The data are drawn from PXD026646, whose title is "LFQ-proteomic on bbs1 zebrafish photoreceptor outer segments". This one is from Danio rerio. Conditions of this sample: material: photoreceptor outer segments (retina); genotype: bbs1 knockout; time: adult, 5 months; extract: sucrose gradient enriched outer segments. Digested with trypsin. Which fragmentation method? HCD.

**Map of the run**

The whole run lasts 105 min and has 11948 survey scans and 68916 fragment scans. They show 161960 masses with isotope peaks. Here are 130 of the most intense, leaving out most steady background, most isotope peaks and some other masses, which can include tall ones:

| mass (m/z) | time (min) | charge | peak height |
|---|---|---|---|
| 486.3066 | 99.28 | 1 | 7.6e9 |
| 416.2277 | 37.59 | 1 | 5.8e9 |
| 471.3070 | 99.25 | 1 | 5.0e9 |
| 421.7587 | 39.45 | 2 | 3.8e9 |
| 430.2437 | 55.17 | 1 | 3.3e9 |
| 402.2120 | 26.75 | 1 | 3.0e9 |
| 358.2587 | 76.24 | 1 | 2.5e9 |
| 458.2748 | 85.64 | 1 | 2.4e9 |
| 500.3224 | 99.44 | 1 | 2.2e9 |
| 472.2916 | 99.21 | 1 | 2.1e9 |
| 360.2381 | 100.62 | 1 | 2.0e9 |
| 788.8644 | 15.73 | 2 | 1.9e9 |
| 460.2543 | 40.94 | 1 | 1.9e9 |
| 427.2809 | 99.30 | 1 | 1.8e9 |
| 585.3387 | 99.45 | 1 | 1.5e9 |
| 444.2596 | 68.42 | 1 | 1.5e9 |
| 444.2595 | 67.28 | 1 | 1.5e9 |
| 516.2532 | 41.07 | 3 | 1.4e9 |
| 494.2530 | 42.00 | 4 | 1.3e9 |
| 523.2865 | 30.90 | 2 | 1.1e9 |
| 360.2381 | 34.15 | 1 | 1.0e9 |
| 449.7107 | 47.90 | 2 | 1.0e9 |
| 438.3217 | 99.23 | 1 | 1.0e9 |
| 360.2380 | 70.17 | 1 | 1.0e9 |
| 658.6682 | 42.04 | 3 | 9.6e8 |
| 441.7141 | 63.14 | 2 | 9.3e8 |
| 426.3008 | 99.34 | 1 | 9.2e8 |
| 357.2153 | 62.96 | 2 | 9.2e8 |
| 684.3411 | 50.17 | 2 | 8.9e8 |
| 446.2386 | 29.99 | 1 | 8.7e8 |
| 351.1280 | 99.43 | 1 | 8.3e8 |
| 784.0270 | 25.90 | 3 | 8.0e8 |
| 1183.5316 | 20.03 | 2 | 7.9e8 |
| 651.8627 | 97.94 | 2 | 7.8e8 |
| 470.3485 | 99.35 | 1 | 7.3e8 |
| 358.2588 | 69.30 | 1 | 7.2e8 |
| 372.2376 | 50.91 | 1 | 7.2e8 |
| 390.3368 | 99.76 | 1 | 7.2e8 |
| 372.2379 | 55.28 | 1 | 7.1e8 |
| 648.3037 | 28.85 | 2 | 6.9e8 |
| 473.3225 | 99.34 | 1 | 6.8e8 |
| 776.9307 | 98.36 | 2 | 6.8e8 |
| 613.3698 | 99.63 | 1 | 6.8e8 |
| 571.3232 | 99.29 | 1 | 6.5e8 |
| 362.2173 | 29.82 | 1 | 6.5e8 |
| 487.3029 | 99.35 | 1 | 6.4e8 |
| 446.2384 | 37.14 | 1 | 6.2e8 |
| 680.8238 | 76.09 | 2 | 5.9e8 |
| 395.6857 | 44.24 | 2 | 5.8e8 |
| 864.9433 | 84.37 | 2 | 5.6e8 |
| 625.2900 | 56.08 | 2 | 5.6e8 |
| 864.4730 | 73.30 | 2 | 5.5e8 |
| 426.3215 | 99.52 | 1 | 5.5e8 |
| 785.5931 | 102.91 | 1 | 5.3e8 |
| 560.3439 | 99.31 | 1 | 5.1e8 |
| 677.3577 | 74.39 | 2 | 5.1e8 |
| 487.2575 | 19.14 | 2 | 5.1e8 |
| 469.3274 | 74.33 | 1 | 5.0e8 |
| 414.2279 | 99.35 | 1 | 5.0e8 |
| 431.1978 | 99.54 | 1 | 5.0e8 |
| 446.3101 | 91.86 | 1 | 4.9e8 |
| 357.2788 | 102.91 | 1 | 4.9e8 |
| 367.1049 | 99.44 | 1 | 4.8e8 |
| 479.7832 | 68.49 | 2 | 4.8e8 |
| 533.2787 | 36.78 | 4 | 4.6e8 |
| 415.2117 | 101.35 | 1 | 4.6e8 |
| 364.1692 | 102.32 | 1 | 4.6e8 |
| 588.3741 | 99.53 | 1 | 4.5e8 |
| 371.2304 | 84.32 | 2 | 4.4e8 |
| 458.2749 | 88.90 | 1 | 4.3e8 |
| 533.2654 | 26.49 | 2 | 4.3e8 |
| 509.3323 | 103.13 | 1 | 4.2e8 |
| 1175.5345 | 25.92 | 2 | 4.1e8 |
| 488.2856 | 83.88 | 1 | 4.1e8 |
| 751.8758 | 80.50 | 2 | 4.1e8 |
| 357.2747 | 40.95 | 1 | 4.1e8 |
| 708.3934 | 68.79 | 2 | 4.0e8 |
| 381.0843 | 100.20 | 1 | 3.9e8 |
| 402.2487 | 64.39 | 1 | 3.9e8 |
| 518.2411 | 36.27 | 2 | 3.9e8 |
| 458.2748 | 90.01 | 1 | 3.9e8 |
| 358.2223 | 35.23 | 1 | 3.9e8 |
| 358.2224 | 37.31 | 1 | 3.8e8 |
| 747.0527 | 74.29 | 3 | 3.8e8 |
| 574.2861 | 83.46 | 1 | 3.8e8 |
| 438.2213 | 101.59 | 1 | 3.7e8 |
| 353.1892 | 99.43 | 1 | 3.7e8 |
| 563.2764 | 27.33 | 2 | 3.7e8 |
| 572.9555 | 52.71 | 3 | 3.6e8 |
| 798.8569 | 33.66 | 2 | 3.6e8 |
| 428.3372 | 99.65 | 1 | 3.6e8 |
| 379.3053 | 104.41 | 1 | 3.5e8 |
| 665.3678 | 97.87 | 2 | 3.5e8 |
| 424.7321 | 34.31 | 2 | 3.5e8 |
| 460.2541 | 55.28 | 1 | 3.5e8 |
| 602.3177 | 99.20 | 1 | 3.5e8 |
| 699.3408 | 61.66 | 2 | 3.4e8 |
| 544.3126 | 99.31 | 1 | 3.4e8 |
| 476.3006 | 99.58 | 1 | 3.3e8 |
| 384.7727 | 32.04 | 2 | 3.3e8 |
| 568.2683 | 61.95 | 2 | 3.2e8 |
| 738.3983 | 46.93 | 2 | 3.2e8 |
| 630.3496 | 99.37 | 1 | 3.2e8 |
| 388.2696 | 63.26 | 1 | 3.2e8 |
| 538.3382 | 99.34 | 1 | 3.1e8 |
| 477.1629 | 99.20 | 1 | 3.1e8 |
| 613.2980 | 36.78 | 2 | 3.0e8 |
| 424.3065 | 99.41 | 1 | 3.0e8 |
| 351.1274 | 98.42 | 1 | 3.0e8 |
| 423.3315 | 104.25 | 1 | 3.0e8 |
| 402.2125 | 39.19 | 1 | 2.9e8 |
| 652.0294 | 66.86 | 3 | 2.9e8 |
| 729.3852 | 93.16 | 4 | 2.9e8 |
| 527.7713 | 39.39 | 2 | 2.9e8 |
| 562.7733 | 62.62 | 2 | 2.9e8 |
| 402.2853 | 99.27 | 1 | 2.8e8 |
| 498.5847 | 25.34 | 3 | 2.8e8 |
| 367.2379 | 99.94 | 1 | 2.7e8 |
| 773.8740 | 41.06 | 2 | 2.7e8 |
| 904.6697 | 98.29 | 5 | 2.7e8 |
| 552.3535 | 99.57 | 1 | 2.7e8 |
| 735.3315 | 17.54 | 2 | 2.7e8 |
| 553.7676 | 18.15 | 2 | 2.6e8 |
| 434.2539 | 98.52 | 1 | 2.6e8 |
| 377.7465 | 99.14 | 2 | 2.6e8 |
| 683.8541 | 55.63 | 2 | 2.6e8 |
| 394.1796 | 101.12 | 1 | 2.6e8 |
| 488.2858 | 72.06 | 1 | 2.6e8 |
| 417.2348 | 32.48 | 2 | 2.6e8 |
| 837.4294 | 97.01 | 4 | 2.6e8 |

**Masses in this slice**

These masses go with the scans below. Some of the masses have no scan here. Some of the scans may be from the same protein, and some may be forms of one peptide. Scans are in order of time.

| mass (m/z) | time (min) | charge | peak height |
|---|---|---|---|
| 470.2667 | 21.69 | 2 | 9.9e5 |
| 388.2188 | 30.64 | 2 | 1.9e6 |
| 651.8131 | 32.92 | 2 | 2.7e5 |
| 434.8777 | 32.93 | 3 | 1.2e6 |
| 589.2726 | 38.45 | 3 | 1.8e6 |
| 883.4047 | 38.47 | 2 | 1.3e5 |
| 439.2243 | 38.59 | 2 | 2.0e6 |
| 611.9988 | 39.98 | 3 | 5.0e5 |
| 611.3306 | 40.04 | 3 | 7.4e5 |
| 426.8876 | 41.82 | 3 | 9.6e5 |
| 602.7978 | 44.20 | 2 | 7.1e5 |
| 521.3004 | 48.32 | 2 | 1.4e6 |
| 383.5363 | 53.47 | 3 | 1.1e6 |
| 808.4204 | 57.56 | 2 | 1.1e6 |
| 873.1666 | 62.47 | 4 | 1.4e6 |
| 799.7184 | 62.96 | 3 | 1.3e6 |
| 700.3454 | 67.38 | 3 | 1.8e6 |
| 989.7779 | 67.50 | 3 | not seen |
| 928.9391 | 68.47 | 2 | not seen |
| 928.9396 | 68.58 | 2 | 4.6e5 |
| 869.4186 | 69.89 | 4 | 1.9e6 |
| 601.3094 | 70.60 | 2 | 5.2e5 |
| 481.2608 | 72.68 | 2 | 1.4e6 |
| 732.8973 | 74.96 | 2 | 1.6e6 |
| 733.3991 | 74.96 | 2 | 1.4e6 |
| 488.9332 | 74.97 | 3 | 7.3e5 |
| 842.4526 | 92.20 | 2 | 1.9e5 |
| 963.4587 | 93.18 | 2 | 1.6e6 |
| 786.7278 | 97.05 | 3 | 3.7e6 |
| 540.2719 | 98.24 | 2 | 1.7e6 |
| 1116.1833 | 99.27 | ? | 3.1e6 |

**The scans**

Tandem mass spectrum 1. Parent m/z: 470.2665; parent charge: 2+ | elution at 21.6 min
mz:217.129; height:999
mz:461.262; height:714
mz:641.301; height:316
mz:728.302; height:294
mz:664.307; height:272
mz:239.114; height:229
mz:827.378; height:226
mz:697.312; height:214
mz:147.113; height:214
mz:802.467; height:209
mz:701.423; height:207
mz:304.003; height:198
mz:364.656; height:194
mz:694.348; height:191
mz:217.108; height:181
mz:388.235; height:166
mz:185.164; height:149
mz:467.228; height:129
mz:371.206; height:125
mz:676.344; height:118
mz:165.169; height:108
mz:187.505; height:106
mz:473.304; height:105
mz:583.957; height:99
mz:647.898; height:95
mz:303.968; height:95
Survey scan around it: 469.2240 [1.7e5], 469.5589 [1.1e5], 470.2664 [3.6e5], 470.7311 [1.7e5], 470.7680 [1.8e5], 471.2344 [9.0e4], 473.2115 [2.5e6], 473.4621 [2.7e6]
What it could be:
* HTVEVQVK: firm
Labelled peaks: 147.113 [y1] | 239.114 [b2] | 461.262 [precursor-H2O^2+] | 467.228 [b4] | 473.304 [y4] | 676.344 [b6-H2O] | 694.348 [b6] | 701.423 [y6] | 802.467 [y7]

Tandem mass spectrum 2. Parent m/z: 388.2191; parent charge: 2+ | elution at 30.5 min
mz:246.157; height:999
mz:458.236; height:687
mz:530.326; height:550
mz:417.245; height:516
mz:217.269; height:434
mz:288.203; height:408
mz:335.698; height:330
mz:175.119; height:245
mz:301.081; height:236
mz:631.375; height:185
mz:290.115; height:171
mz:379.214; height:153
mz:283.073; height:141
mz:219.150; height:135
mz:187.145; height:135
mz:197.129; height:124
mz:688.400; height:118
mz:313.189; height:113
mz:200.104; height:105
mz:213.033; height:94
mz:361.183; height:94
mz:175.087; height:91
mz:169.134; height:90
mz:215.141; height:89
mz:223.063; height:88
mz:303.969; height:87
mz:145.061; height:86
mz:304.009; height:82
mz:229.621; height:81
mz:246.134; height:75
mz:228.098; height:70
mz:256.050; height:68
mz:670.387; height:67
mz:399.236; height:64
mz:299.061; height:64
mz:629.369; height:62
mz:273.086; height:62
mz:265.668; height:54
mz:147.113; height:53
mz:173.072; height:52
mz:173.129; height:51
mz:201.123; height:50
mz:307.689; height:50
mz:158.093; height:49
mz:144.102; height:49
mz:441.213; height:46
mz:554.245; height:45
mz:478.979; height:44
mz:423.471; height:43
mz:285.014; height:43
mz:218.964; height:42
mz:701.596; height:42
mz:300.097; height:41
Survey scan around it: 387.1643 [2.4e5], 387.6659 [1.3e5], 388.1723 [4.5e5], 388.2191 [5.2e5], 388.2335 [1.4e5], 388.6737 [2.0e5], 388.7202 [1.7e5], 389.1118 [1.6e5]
What it could be:
* SGTLEIR: firm
Labelled peaks: 145.061 [b2] | 158.093 [y1-NH3] | 175.119 [y1] | 228.098 [b3-H2O] | 265.668 [y4^2+] | 288.203 [y2] | 335.698 [y6-H2O^2+] | 379.214 [precursor-H2O^2+] | 399.236 [y3-H2O] | 417.245 [y3] | 530.326 [y4] | 631.375 [y5] | 670.387 [y6-H2O] | 688.400 [y6]

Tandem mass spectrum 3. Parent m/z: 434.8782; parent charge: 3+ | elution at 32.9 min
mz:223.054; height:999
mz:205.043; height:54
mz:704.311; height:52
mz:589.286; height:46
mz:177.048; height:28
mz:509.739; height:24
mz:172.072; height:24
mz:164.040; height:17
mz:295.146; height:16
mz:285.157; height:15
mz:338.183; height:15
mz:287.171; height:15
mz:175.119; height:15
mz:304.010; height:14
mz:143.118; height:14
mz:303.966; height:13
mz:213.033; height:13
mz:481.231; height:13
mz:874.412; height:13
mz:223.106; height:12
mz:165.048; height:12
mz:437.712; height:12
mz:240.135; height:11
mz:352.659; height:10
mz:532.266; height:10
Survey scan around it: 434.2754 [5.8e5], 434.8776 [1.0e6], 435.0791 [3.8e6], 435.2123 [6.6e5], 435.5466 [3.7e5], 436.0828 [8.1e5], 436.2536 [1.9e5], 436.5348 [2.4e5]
What it could be:
* NGLGSGLDGGHYR: firm
Labelled peaks: 172.072 [b2] | 175.119 [y1] | 285.157 [b3] | 295.146 [y5^2+] | 338.183 [y2] | 352.659 [y6^2+] | 437.712 [y8^2+] | 481.231 [y9^2+] | 509.739 [y10^2+] | 532.266 [y4] | 589.286 [y5] | 704.311 [y6] | 874.412 [y8]

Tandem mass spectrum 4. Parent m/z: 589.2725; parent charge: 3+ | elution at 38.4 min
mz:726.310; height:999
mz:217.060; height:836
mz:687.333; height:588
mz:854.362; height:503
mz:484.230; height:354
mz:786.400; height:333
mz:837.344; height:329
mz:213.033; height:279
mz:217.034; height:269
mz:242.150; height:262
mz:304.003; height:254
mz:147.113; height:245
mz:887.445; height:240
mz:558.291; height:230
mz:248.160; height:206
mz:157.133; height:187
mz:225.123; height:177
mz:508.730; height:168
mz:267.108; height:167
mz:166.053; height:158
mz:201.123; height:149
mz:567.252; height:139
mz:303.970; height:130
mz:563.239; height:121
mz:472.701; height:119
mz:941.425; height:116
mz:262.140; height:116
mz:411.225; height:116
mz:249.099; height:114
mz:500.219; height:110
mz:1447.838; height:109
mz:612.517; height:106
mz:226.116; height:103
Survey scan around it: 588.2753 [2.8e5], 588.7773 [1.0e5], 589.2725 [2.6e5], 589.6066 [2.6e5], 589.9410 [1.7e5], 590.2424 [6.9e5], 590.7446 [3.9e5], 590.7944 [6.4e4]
What it could be:
* EHEGPQSNTVEFYTK: firm
Labelled peaks: 147.113 [y1] | 248.160 [y2] | 249.099 [b2-H2O] | 267.108 [b2] | 411.225 [y3] | 558.291 [y4] | 687.333 [y5] | 786.400 [y6] | 887.445 [y7]

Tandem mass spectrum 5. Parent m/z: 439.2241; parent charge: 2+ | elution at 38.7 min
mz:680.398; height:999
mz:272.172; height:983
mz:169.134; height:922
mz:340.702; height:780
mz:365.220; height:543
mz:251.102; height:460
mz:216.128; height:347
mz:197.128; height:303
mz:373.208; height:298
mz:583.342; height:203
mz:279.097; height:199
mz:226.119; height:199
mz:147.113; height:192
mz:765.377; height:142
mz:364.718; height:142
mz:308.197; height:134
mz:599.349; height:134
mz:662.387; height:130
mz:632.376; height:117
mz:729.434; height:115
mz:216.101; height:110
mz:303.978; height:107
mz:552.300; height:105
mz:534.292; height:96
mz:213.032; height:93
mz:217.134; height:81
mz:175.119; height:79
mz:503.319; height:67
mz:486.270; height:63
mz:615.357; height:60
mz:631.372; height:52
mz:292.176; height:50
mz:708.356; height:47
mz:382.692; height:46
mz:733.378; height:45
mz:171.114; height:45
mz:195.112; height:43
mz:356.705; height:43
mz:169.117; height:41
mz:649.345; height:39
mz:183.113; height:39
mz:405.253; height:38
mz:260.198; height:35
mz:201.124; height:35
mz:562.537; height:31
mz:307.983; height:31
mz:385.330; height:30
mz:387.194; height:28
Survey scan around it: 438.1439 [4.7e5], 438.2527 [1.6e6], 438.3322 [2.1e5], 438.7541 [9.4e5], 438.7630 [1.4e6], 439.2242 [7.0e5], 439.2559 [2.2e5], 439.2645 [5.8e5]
What it could be:
* DYIVDPR: firm
Labelled peaks: 175.119 [y1] | 251.102 [a2] | 272.172 [y2] | 279.097 [b2] | 387.194 [y3] | 486.270 [y4] | 599.349 [y5]

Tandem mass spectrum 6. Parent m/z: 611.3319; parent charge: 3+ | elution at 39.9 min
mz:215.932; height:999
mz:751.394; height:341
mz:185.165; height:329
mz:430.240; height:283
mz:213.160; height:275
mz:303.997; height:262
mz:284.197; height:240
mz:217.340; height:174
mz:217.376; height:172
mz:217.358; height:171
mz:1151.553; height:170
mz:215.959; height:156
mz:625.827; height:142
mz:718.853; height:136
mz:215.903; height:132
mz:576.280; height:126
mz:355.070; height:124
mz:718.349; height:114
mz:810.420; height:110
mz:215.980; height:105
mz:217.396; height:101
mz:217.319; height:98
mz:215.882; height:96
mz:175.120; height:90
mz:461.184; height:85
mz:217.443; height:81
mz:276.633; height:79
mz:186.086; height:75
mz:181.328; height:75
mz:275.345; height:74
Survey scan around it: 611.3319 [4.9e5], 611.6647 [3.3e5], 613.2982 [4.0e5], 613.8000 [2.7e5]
What it could be:
* VIAINAVGQSQPSHPSAR: good
Labelled peaks: 175.120 [y1] | 185.165 [a2] | 186.086 [int(NA)] | 213.160 [b2] | 284.197 [b3] | 430.240 [y4] | 576.280 [y11^2+] | 625.827 [y12^2+] | 718.349 [y14^2+] | 718.853 [y14^2+ isotope] | 751.394 [y7] | 810.420 [y16^2+] | 1151.553 [y11]

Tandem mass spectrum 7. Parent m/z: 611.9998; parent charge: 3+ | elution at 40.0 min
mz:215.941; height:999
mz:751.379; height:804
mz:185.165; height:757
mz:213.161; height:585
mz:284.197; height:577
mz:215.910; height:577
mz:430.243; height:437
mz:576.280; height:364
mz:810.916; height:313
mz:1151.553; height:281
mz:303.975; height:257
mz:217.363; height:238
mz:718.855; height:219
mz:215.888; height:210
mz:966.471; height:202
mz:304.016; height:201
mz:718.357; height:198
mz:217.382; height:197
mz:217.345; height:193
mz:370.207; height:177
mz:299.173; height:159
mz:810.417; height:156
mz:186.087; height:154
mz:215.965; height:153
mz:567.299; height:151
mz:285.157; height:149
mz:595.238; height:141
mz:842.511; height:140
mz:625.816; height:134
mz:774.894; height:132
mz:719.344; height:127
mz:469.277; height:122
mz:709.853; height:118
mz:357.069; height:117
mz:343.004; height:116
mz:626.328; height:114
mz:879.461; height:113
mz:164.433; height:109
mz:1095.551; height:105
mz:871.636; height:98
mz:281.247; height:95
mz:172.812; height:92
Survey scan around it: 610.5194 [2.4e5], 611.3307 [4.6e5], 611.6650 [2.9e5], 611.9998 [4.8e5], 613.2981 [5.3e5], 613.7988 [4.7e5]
What it could be:
* VIAINAVGQSQPSHPSAR via the M+2 peak: firm
Labelled peaks: 185.165 [a2] | 186.087 [int(NA)] | 213.161 [b2] | 284.197 [b3] | 285.157 [int(NAV)] | 299.173 [int(AIN)] | 370.207 [int(AINA)] | 430.243 [y4] | 567.299 [y5] | 576.280 [y11^2+] | 625.816 [y12^2+] | 709.853 [y14-NH3^2+] | 718.357 [y14^2+] | 718.855 [y14^2+ isotope] | 751.379 [y7] | 774.894 [y15^2+] | 810.417 [y16^2+] | 810.916 [y16^2+ isotope] | 966.471 [y9] | 1151.553 [y11]

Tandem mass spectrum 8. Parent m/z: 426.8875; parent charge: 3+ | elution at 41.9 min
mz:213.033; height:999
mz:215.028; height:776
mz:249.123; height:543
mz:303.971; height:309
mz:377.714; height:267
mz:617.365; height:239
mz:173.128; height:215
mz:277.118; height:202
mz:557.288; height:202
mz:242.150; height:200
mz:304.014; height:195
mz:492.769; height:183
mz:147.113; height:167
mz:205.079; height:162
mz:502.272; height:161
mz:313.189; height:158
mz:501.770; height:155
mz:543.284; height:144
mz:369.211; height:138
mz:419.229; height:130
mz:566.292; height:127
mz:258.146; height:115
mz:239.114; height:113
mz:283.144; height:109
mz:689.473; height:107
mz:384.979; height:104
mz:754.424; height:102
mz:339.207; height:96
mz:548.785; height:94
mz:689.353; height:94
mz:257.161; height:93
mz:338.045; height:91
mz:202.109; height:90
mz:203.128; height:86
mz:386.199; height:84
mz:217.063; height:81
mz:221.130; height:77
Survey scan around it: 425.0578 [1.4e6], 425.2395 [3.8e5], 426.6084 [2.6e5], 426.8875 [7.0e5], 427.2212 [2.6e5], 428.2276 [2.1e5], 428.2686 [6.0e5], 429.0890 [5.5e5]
What it could be:
* FEFTHTIQQK: firm
Labelled peaks: 147.113 [y1] | 249.123 [a2] | 257.161 [y2-H2O] | 258.146 [y2-NH3] | 277.118 [b2] | 377.714 [y6^2+] | 386.199 [y3-NH3] | 419.229 [y7-H2O^2+] | 492.769 [y8-H2O^2+] | 501.770 [y8^2+] | 502.272 [y8^2+ isotope] | 557.288 [y9-H2O^2+] | 566.292 [y9^2+] | 617.365 [y5] | 754.424 [y6]

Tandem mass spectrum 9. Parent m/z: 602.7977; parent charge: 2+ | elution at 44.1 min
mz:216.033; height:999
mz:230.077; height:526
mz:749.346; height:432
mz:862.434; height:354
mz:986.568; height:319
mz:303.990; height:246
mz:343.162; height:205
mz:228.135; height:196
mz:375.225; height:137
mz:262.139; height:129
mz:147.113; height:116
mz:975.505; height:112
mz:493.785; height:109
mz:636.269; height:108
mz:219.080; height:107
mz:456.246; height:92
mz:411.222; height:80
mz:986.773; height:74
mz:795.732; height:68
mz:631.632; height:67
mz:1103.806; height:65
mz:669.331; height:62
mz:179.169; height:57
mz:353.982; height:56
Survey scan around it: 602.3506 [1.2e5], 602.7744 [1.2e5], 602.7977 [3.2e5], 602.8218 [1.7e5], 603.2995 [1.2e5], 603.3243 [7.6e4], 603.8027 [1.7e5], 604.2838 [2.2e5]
What it could be:
* DNIIIEC(+57.02)EAK: firm
Labelled peaks: 147.113 [y1] | 228.135 [int(NI)] | 230.077 [b2] | 343.162 [b3] | 456.246 [b4] | 636.269 [y5] | 749.346 [y6] | 862.434 [y7]

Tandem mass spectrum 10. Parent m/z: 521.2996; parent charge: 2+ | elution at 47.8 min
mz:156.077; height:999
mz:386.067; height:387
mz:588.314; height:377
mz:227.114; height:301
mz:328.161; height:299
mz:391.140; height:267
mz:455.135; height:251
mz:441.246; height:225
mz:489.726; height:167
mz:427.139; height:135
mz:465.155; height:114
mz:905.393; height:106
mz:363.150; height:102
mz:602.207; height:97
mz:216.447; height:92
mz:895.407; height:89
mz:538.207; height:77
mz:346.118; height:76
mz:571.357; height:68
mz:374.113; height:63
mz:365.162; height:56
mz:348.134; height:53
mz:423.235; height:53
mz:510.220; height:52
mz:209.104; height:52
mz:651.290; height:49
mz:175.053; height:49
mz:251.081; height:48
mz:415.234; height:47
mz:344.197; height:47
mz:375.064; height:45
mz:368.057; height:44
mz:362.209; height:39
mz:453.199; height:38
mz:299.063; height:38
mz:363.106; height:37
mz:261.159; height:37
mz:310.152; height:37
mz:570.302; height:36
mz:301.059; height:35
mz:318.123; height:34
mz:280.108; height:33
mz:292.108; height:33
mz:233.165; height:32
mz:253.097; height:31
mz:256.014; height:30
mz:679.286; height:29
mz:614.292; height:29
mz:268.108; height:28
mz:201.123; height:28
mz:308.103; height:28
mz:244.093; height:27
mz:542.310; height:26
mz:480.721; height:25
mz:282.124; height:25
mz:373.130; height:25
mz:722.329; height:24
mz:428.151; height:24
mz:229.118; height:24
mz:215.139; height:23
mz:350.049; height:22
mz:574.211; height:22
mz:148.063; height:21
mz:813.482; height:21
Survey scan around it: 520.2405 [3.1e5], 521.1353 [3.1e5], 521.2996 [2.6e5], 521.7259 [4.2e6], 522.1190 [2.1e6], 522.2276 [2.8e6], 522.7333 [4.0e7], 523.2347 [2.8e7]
What it could be:
* EVLEPVTVR: fair
Labelled peaks: 201.123 [a2] | 229.118 [b2] | 571.357 [y5] | 813.482 [y7]

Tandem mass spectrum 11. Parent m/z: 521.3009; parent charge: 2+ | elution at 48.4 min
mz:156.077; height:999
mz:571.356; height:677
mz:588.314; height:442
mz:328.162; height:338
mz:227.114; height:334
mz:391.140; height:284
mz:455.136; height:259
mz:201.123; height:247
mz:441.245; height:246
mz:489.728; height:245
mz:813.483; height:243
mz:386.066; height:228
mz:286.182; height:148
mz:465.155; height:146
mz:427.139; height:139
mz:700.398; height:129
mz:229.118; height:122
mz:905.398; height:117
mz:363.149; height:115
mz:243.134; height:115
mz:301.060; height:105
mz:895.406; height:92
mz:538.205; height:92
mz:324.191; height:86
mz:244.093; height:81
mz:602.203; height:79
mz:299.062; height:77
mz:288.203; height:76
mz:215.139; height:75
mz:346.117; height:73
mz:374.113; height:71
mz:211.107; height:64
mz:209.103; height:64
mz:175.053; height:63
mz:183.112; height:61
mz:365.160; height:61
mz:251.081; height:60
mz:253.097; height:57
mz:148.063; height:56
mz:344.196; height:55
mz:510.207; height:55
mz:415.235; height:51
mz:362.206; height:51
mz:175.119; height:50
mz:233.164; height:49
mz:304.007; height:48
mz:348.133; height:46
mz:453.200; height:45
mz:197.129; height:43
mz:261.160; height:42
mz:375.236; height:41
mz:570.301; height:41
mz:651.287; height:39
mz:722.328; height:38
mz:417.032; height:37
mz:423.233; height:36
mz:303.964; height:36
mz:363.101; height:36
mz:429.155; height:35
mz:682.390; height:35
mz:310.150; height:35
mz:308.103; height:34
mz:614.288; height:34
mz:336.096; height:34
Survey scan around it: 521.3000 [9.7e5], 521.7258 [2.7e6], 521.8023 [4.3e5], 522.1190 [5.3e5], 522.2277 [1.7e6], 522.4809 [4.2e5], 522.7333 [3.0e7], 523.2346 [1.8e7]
What it could be:
* EVLEPVTVR: firm
Labelled peaks: 175.119 [y1] | 201.123 [a2] | 211.107 [b2-H2O] | 229.118 [b2] | 286.182 [y5^2+] | 324.191 [b3-H2O] | 375.236 [y3] | 571.356 [y5] | 682.390 [y6-H2O] | 700.398 [y6] | 813.483 [y7]

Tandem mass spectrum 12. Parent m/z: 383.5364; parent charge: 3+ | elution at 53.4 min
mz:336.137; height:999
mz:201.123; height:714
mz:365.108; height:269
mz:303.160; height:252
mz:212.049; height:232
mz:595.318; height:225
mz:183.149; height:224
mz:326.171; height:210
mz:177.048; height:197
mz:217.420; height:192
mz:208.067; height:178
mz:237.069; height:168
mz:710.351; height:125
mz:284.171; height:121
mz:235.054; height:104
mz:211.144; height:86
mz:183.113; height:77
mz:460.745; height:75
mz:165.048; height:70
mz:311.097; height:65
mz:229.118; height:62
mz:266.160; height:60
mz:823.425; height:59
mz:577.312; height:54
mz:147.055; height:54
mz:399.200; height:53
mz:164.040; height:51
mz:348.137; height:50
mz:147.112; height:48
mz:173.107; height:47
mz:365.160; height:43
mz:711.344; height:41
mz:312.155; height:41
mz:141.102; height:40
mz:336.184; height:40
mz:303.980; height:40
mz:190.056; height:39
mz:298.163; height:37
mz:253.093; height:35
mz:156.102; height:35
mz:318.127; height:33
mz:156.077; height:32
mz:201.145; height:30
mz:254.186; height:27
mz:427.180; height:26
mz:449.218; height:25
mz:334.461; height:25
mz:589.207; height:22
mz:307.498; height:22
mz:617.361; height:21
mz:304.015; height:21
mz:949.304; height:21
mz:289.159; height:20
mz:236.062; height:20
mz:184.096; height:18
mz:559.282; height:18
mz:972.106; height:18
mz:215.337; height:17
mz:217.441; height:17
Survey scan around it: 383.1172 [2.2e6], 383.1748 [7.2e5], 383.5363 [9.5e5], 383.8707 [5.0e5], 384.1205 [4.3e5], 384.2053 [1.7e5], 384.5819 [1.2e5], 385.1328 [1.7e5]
What it could be:
* DLPLDPVDHK: firm
Labelled peaks: 147.112 [y1] | 201.123 [a2] | 229.118 [b2] | 266.160 [y2-H2O] | 284.171 [y2] | 289.159 [y5-H2O^2+] | 298.163 [y5^2+] | 307.498 [y8^3+] | 312.155 [int(DPV)] | 326.171 [b3] | 399.200 [y3] | 427.180 [int(DPVD)] | 460.745 [y8^2+] | 577.312 [y5-H2O] | 595.318 [y5] | 710.351 [y6] | 823.425 [y7]

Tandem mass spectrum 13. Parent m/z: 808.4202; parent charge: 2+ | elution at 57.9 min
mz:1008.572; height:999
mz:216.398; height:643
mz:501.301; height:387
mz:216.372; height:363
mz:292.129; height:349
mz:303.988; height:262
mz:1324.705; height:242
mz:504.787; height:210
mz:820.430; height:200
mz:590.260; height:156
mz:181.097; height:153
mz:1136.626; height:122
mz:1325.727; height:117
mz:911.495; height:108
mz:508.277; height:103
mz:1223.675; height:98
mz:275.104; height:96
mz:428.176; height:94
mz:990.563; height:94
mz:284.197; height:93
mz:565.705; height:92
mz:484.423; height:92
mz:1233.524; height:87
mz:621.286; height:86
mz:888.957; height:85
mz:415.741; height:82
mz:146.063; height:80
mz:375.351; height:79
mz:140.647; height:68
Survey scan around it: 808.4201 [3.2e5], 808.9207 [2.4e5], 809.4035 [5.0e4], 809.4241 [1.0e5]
What it could be:
* YQTSGAPPDVVPSGLK: good
Labelled peaks: 275.104 [b2-NH3] | 292.129 [b2] | 501.301 [y5] | 504.787 [y10^2+] | 508.277 [int(PPDVV)] | 590.260 [b6-H2O] | 990.563 [y10-H2O] | 1008.572 [y10] | 1136.626 [y12] | 1324.705 [y14]

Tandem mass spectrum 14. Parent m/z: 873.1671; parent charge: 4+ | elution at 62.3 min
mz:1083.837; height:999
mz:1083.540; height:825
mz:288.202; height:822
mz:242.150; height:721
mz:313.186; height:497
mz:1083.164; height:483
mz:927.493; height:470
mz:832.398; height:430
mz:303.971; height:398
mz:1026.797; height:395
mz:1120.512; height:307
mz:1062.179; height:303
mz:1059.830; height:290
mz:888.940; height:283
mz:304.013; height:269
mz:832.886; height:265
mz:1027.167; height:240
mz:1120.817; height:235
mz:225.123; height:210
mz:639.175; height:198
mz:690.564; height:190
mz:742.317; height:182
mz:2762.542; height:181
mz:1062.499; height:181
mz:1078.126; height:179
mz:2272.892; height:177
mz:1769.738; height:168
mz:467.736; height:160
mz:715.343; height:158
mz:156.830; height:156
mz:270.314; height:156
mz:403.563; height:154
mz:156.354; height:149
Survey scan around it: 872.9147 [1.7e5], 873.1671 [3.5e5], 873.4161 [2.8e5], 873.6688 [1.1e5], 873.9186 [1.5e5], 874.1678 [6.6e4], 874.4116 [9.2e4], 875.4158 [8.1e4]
What it could be:
* IQAVNDFGHGPESNM(+15.99)VIGYSGEDKPSAAPTDLR via the M+1 peak: tentative
Labelled peaks: 225.123 [b2-NH3] | 242.150 [b2] | 288.202 [y2] | 313.186 [b3] | 832.398 [y16^2+] | 888.940 [y17^2+] | 927.493 [y9] | 1083.164 [y31^3+]

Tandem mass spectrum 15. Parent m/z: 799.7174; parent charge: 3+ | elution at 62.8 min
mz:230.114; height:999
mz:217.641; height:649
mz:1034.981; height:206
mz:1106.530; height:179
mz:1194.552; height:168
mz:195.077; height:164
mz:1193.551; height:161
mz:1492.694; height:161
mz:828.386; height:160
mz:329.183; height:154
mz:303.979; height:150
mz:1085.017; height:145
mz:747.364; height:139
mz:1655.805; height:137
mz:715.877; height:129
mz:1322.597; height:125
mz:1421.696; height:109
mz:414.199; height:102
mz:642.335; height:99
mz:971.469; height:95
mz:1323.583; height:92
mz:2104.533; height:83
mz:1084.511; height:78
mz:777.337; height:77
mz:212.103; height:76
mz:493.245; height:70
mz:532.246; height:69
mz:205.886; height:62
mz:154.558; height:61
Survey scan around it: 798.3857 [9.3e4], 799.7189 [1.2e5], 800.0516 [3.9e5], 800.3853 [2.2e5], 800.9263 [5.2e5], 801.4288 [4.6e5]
What it could be:
* TQVGAGEVYAVESPHFTNEAYK: good
Labelled peaks: 212.103 [b2-H2O] | 230.114 [b2] | 329.183 [b3] | 828.386 [y14^2+] | 1034.981 [y19^2+] | 1084.511 [y20^2+] | 1085.017 [y20^2+ isotope] | 1106.530 [y9] | 1193.551 [y10] | 1194.552 [y10 isotope] | 1322.597 [y11] | 1421.696 [y12] | 1492.694 [y13]

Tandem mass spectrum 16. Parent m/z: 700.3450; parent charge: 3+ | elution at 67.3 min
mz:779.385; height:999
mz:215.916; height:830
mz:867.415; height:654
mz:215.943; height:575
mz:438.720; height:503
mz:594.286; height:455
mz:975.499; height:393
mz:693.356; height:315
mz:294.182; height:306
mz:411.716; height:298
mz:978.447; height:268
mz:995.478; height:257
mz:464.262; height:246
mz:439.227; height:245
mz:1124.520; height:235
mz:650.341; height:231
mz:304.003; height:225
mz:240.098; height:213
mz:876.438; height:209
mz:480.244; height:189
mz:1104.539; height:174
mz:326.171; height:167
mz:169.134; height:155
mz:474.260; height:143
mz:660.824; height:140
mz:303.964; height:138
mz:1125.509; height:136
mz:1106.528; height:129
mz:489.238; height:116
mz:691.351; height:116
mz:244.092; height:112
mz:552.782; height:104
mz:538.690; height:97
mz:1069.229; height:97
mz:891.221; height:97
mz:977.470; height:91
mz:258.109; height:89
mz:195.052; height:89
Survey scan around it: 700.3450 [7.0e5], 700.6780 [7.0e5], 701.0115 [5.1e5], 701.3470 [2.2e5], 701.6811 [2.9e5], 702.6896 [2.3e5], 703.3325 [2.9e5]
What it could be:
* VNIHWEPVEQSSVNGEFK: firm
Labelled peaks: 240.098 [int(EQ-H2O)] | 258.109 [int(EQ)] | 294.182 [y2] | 326.171 [int(EPV)] | 438.720 [b7^2+] | 464.262 [b4] | 480.244 [y4] | 489.238 [y9-H2O^2+] | 552.782 [b9^2+] | 594.286 [y5] | 650.341 [b5] | 660.824 [y12^2+] | 693.356 [y6] | 779.385 [b6] | 867.415 [y8] | 876.438 [b7] | 975.499 [b8] | 977.470 [y9-H2O] | 978.447 [y9-NH3] | 995.478 [y9] | 1104.539 [b9] | 1106.528 [y10-H2O] | 1124.520 [y10]

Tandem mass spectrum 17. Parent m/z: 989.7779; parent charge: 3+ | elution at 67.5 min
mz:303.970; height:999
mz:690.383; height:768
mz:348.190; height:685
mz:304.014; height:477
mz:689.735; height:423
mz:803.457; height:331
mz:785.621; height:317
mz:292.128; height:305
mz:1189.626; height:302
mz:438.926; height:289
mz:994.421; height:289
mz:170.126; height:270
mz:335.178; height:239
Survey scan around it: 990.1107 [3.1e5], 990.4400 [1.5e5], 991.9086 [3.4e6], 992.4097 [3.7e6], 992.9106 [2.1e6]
What it could be:
* SSGKPEDYEGEYQC(+57.02)FASNNLGTAISNK via the M+1 peak: tentative
Labelled peaks: 348.190 [y3] | 690.383 [y7] | 803.457 [y8] | 1189.626 [y12]

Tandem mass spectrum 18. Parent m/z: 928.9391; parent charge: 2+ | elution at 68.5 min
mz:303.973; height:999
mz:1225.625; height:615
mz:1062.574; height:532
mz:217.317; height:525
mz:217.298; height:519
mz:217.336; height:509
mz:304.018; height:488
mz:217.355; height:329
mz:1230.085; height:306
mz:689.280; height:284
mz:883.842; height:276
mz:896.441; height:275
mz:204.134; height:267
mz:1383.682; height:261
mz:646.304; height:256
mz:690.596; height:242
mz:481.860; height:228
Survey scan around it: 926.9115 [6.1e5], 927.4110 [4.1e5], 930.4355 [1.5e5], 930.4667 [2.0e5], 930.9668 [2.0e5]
What it could be:
* TEDQGTYTC(+57.02)VASNILGK: good
Labelled peaks: 204.134 [y2] | 1062.574 [y10] | 1225.625 [y11] | 1383.682 [y13]

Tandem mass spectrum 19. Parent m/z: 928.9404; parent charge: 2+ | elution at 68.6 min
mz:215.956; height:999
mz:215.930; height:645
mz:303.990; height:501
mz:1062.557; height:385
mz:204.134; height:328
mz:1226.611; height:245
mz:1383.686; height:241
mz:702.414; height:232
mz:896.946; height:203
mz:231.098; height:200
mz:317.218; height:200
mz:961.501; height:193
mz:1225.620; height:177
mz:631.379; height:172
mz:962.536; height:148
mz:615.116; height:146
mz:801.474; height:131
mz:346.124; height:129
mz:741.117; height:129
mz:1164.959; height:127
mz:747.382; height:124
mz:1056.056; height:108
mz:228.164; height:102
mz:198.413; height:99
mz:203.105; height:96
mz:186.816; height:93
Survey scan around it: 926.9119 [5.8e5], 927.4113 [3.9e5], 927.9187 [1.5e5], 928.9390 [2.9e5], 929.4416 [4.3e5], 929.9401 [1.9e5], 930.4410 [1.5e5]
The same precursor as scan 18 and at about the same time. Shared peaks include scan 18's y2, y10, y11 and y13.
What it could be:
* TEDQGTYTC(+57.02)VASNILGK: firm
Labelled peaks: 203.105 [a2] | 204.134 [y2] | 231.098 [b2] | 317.218 [y3] | 346.124 [b3] | 631.379 [y6] | 702.414 [y7] | 747.382 [y14-H2O^2+] | 801.474 [y8] | 961.501 [y9] | 1062.557 [y10] | 1225.620 [y11] | 1383.686 [y13]

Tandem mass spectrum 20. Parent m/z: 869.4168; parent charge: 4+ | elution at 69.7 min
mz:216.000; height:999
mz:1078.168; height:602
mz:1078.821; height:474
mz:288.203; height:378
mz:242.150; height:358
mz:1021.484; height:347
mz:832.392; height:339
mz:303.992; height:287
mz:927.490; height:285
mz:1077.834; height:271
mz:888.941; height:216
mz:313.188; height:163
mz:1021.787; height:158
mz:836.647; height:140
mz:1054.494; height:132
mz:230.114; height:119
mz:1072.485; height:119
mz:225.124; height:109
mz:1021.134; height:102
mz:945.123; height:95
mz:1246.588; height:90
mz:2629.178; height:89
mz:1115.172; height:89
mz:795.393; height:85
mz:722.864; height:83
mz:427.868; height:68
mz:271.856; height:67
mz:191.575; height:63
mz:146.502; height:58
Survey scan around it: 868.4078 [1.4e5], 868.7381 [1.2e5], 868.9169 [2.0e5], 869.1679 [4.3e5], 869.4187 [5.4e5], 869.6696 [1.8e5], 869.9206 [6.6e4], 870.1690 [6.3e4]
What it could be:
* IQAVNDFGHGPESNMVIGYSGEDKPSAAPTDLR via the M+2 peak: tentative
* IQAVNDFGHGPESN(+0.98)MVIGYSGEDKPSAAPTDLR via the M+1 peak: speculative
A deamidated peptide is hard to tell from a heavier isotope of the unmodified one.
Labelled peaks for the first candidate: 225.124 [b2-NH3] | 230.114 [int(SAA)] | 242.150 [b2] | 288.203 [y2] | 313.188 [b3] | 832.392 [y16^2+] | 888.941 [y17^2+] | 927.490 [y9] | 1021.134 [y29^3+] | 1021.484 [b10-H2O] | 1077.834 [y31^3+] | 1078.168 [y31^3+ isotope]

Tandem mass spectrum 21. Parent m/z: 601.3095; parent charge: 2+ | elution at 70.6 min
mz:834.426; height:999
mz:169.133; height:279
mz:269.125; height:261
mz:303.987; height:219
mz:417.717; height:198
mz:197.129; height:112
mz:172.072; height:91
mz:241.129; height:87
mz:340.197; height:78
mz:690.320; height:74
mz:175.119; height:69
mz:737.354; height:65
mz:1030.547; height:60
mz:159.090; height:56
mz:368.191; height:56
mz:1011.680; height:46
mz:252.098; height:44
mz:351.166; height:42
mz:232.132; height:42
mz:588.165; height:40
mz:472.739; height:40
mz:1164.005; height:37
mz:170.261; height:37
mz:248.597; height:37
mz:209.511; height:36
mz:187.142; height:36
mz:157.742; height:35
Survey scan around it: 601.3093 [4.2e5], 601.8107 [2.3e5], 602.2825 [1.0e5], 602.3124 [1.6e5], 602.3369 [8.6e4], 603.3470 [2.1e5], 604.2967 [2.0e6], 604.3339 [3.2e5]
What it could be:
* GNPVPTFQWR: good
Labelled peaks: 159.090 [immonium W] | 169.133 [int(PV-CO)] | 172.072 [b2] | 175.119 [y1] | 197.129 [int(PV)] | 241.129 [a3] | 252.098 [b3-NH3] | 269.125 [b3] | 340.197 [a4] | 351.166 [b4-NH3] | 368.191 [b4] | 417.717 [y6^2+] | 834.426 [y6] | 1030.547 [y8]

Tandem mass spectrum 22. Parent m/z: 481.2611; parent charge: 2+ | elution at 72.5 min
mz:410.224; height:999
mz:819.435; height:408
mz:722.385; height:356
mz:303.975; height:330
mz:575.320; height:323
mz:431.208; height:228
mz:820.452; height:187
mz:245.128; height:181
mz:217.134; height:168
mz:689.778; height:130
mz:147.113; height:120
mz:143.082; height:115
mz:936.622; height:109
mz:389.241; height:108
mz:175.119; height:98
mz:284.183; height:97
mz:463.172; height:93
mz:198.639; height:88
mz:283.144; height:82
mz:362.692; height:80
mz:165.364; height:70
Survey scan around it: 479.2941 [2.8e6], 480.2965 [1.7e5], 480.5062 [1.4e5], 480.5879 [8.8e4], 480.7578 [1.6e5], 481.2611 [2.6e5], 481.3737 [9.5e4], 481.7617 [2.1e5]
What it could be:
* AAPFWLEK: firm
Labelled peaks: 143.082 [b2] | 147.113 [y1] | 217.134 [int(PF-CO)] | 245.128 [int(PF)] | 389.241 [y3] | 410.224 [y6^2+] | 431.208 [int(PFW)] | 575.320 [y4] | 722.385 [y5] | 819.435 [y6]

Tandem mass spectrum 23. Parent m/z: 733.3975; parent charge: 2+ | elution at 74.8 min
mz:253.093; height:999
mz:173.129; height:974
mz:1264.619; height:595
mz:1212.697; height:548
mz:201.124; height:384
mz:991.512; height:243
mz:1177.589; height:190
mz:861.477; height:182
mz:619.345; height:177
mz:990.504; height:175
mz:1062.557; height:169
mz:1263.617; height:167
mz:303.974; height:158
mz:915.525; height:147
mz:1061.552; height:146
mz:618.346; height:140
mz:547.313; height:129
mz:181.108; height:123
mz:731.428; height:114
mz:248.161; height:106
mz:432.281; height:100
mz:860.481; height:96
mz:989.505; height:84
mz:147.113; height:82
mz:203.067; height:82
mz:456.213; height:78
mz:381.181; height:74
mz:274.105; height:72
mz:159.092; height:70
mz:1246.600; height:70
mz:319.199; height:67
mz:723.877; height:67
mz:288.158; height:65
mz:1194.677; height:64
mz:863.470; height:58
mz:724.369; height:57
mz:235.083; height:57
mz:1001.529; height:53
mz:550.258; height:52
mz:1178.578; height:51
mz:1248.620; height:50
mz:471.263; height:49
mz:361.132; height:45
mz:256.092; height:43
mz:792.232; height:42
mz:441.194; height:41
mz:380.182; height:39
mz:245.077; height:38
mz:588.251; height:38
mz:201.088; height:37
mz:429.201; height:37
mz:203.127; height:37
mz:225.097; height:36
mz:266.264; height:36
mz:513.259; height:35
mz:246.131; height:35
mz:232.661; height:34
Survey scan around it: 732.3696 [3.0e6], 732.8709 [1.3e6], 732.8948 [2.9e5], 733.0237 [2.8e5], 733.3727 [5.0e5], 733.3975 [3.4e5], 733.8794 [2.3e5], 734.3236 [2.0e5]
What it could be:
* HDPSLPATVTWLK via the M+1 peak: tentative
Labelled peaks: 147.113 [y1] | 159.092 [immonium W] | 225.097 [a2] | 235.083 [b2-H2O] | 253.093 [b2] | 547.313 [y4] | 550.258 [b5] | 723.877 [precursor-H2O^2+] | 724.369 [precursor-NH3^2+] | 915.525 [y8] | 1194.677 [y11-H2O] | 1212.697 [y11]

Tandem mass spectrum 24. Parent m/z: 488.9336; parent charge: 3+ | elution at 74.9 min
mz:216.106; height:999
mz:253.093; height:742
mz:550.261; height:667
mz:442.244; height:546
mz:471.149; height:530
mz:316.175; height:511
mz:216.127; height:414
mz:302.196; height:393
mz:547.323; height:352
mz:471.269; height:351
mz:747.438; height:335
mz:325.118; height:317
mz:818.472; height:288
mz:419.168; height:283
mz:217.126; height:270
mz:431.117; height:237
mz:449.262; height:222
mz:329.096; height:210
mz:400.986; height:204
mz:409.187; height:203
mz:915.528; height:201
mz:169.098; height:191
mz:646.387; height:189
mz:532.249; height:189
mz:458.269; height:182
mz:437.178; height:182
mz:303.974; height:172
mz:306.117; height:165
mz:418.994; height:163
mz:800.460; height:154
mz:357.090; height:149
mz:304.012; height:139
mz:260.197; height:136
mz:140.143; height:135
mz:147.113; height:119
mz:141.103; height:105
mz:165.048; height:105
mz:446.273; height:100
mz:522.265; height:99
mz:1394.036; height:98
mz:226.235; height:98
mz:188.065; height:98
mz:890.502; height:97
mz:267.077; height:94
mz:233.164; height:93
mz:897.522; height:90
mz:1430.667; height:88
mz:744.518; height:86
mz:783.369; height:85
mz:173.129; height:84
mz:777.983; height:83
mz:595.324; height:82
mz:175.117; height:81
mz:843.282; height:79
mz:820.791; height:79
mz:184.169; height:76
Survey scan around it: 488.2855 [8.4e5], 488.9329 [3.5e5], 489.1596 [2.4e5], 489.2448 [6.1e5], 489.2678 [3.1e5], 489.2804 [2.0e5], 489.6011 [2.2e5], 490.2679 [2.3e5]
What it could be:
* HDPSLPATVTWLK: firm
Labelled peaks: 147.113 [y1] | 253.093 [b2] | 260.197 [y2] | 419.168 [b4-H2O] | 437.178 [b4] | 446.273 [y3] | 449.262 [y8-H2O^2+] | 458.269 [y8^2+] | 522.265 [a5] | 532.249 [b5-H2O] | 547.323 [y4] | 550.261 [b5] | 646.387 [y5] | 747.438 [y6] | 800.460 [y7-H2O] | 818.472 [y7] | 897.522 [y8-H2O] | 915.528 [y8]

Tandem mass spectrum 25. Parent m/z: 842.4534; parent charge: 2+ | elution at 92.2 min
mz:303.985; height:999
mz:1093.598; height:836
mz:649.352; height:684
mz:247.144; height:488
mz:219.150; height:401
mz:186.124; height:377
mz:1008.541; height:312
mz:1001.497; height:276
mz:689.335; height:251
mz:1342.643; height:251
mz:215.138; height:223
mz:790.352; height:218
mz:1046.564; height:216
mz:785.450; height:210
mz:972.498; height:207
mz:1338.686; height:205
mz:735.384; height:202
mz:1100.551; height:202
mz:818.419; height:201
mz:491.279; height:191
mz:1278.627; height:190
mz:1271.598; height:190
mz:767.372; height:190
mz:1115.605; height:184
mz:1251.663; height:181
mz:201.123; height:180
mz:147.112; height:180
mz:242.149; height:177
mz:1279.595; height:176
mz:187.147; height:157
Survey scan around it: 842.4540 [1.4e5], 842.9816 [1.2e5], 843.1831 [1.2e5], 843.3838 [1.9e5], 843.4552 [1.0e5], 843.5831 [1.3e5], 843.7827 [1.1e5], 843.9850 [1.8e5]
What it could be:
* FVVSGTPTFVPYELK: good
Labelled peaks: 147.112 [y1] | 219.150 [a2] | 247.144 [b2] | 649.352 [y5] | 1093.598 [y9] | 1251.663 [y11] | 1338.686 [y12]

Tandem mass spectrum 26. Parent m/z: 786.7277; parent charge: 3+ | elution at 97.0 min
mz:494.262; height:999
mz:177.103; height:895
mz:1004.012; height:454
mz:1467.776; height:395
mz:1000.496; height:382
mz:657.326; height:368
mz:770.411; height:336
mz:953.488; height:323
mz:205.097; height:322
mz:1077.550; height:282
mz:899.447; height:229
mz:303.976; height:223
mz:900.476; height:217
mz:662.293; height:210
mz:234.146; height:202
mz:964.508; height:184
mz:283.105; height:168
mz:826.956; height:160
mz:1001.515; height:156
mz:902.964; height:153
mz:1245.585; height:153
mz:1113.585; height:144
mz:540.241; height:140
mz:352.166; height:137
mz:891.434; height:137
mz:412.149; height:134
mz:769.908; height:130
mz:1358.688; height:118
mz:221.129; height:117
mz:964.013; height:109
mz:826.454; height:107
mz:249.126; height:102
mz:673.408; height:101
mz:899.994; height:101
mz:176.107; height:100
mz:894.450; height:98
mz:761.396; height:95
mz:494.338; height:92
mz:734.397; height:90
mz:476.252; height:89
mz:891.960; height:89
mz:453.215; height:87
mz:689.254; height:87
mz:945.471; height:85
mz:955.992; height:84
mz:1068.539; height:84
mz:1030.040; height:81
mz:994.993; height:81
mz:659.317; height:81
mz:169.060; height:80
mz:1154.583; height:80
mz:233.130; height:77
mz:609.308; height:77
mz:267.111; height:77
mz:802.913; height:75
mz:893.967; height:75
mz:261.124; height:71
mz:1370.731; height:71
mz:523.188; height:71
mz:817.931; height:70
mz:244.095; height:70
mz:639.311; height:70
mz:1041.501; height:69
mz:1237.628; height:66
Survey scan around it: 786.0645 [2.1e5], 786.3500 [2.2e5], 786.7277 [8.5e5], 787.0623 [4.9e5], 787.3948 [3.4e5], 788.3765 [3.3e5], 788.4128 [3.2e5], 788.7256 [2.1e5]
What it could be:
* GFFTTAEHPSGILTELYPYSK: firm
Labelled peaks: 177.103 [a2] | 205.097 [b2] | 221.129 [int(FT-CO)] | 233.130 [int(YP-CO)] | 234.146 [y2] | 249.126 [int(FT)] | 261.124 [int(YP)] | 267.111 [int(EH)] | 352.166 [b3] | 453.215 [b4] | 476.252 [y4-H2O] | 494.262 [y4] | 639.311 [y5-H2O] | 657.326 [y5] | 734.397 [y13^2+] | 770.411 [y6] | 802.913 [y14^2+] | 893.967 [y16-H2O^2+] | 894.450 [y16-NH3^2+] | 899.447 [y7] | 902.964 [y16^2+] | 953.488 [y17^2+] | 994.993 [y18-H2O^2+] | 1000.496 [y8] | 1004.012 [y18^2+] | 1068.539 [y19-H2O^2+] | 1077.550 [y19^2+] | 1113.585 [y9] | 1245.585 [b12] | 1358.688 [b13] | 1370.731 [y12] | 1467.776 [y13]

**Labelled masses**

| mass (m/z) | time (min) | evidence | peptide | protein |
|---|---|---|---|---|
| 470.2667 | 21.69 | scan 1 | HTVEVQVK | nfasca |
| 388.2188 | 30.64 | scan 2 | SGTLEIR | nfasca |
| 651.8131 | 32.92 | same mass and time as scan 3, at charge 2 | NGLGSGLDGGHYR | nfasca |
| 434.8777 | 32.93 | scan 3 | NGLGSGLDGGHYR | nfasca |
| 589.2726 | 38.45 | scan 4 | EHEGPQSNTVEFYTK | nfasca |
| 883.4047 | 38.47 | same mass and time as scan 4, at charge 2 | EHEGPQSNTVEFYTK | nfasca |
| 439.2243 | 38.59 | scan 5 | DYIVDPR | nfasca |
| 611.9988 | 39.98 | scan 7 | VIAINAVGQSQPSHPSAR via the M+2 peak | nfasca |
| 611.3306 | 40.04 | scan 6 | VIAINAVGQSQPSHPSAR | nfasca |
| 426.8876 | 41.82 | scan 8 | FEFTHTIQQK | nfasca |
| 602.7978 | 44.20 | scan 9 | DNIIIEC(+57.02)EAK | nfasca |
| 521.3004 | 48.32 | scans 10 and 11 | EVLEPVTVR | nfasca |
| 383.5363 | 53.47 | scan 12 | DLPLDPVDHK | nfasca |
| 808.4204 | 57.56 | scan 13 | YQTSGAPPDVVPSGLK | nfasca |
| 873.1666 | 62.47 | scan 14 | IQAVNDFGHGPESNM(+15.99)VIGYSGEDKPSAAPTDLR via the M+1 peak (uncertain) | nfasca, if the peptide is right |
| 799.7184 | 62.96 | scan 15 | TQVGAGEVYAVESPHFTNEAYK | nfasca |
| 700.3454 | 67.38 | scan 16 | VNIHWEPVEQSSVNGEFK | nfasca |
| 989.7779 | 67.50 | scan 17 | SSGKPEDYEGEYQC(+57.02)FASNNLGTAISNK via the M+1 peak (uncertain) | nfasca, if the peptide is right |
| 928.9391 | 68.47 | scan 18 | TEDQGTYTC(+57.02)VASNILGK | nfasca |
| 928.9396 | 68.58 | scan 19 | TEDQGTYTC(+57.02)VASNILGK | nfasca |
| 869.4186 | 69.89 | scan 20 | IQAVNDFGHGPESNMVIGYSGEDKPSAAPTDLR via the M+2 peak (only a guess) | nfasca, if the peptide is right |
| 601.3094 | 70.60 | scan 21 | GNPVPTFQWR | nfasca |
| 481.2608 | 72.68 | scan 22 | AAPFWLEK | nfasca |
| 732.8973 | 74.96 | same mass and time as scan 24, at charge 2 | HDPSLPATVTWLK | nfasca |
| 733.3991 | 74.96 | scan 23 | HDPSLPATVTWLK via the M+1 peak (only a guess) | nfasca, if the peptide is right |
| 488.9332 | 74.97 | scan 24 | HDPSLPATVTWLK | nfasca |
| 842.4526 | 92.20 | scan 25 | FVVSGTPTFVPYELK | a variant or close relative of nfasca |
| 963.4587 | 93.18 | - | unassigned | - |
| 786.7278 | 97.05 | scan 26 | GFFTTAEHPSGILTELYPYSK | nfasca |
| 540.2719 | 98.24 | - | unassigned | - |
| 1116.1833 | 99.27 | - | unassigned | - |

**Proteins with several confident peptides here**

- Scans 1, 2, 3, 4, 5, 6, 7, 8, 9, 11, 12, 13, 15, 16, 18, 19, 21, 22, 24, 25 and 26: 19 peptides of Neural cell adhesion molecule L1 (nfasca, A0AB32U460) or of its close relatives. Scans 10, 14, 17, 20 and 23 may belong here too.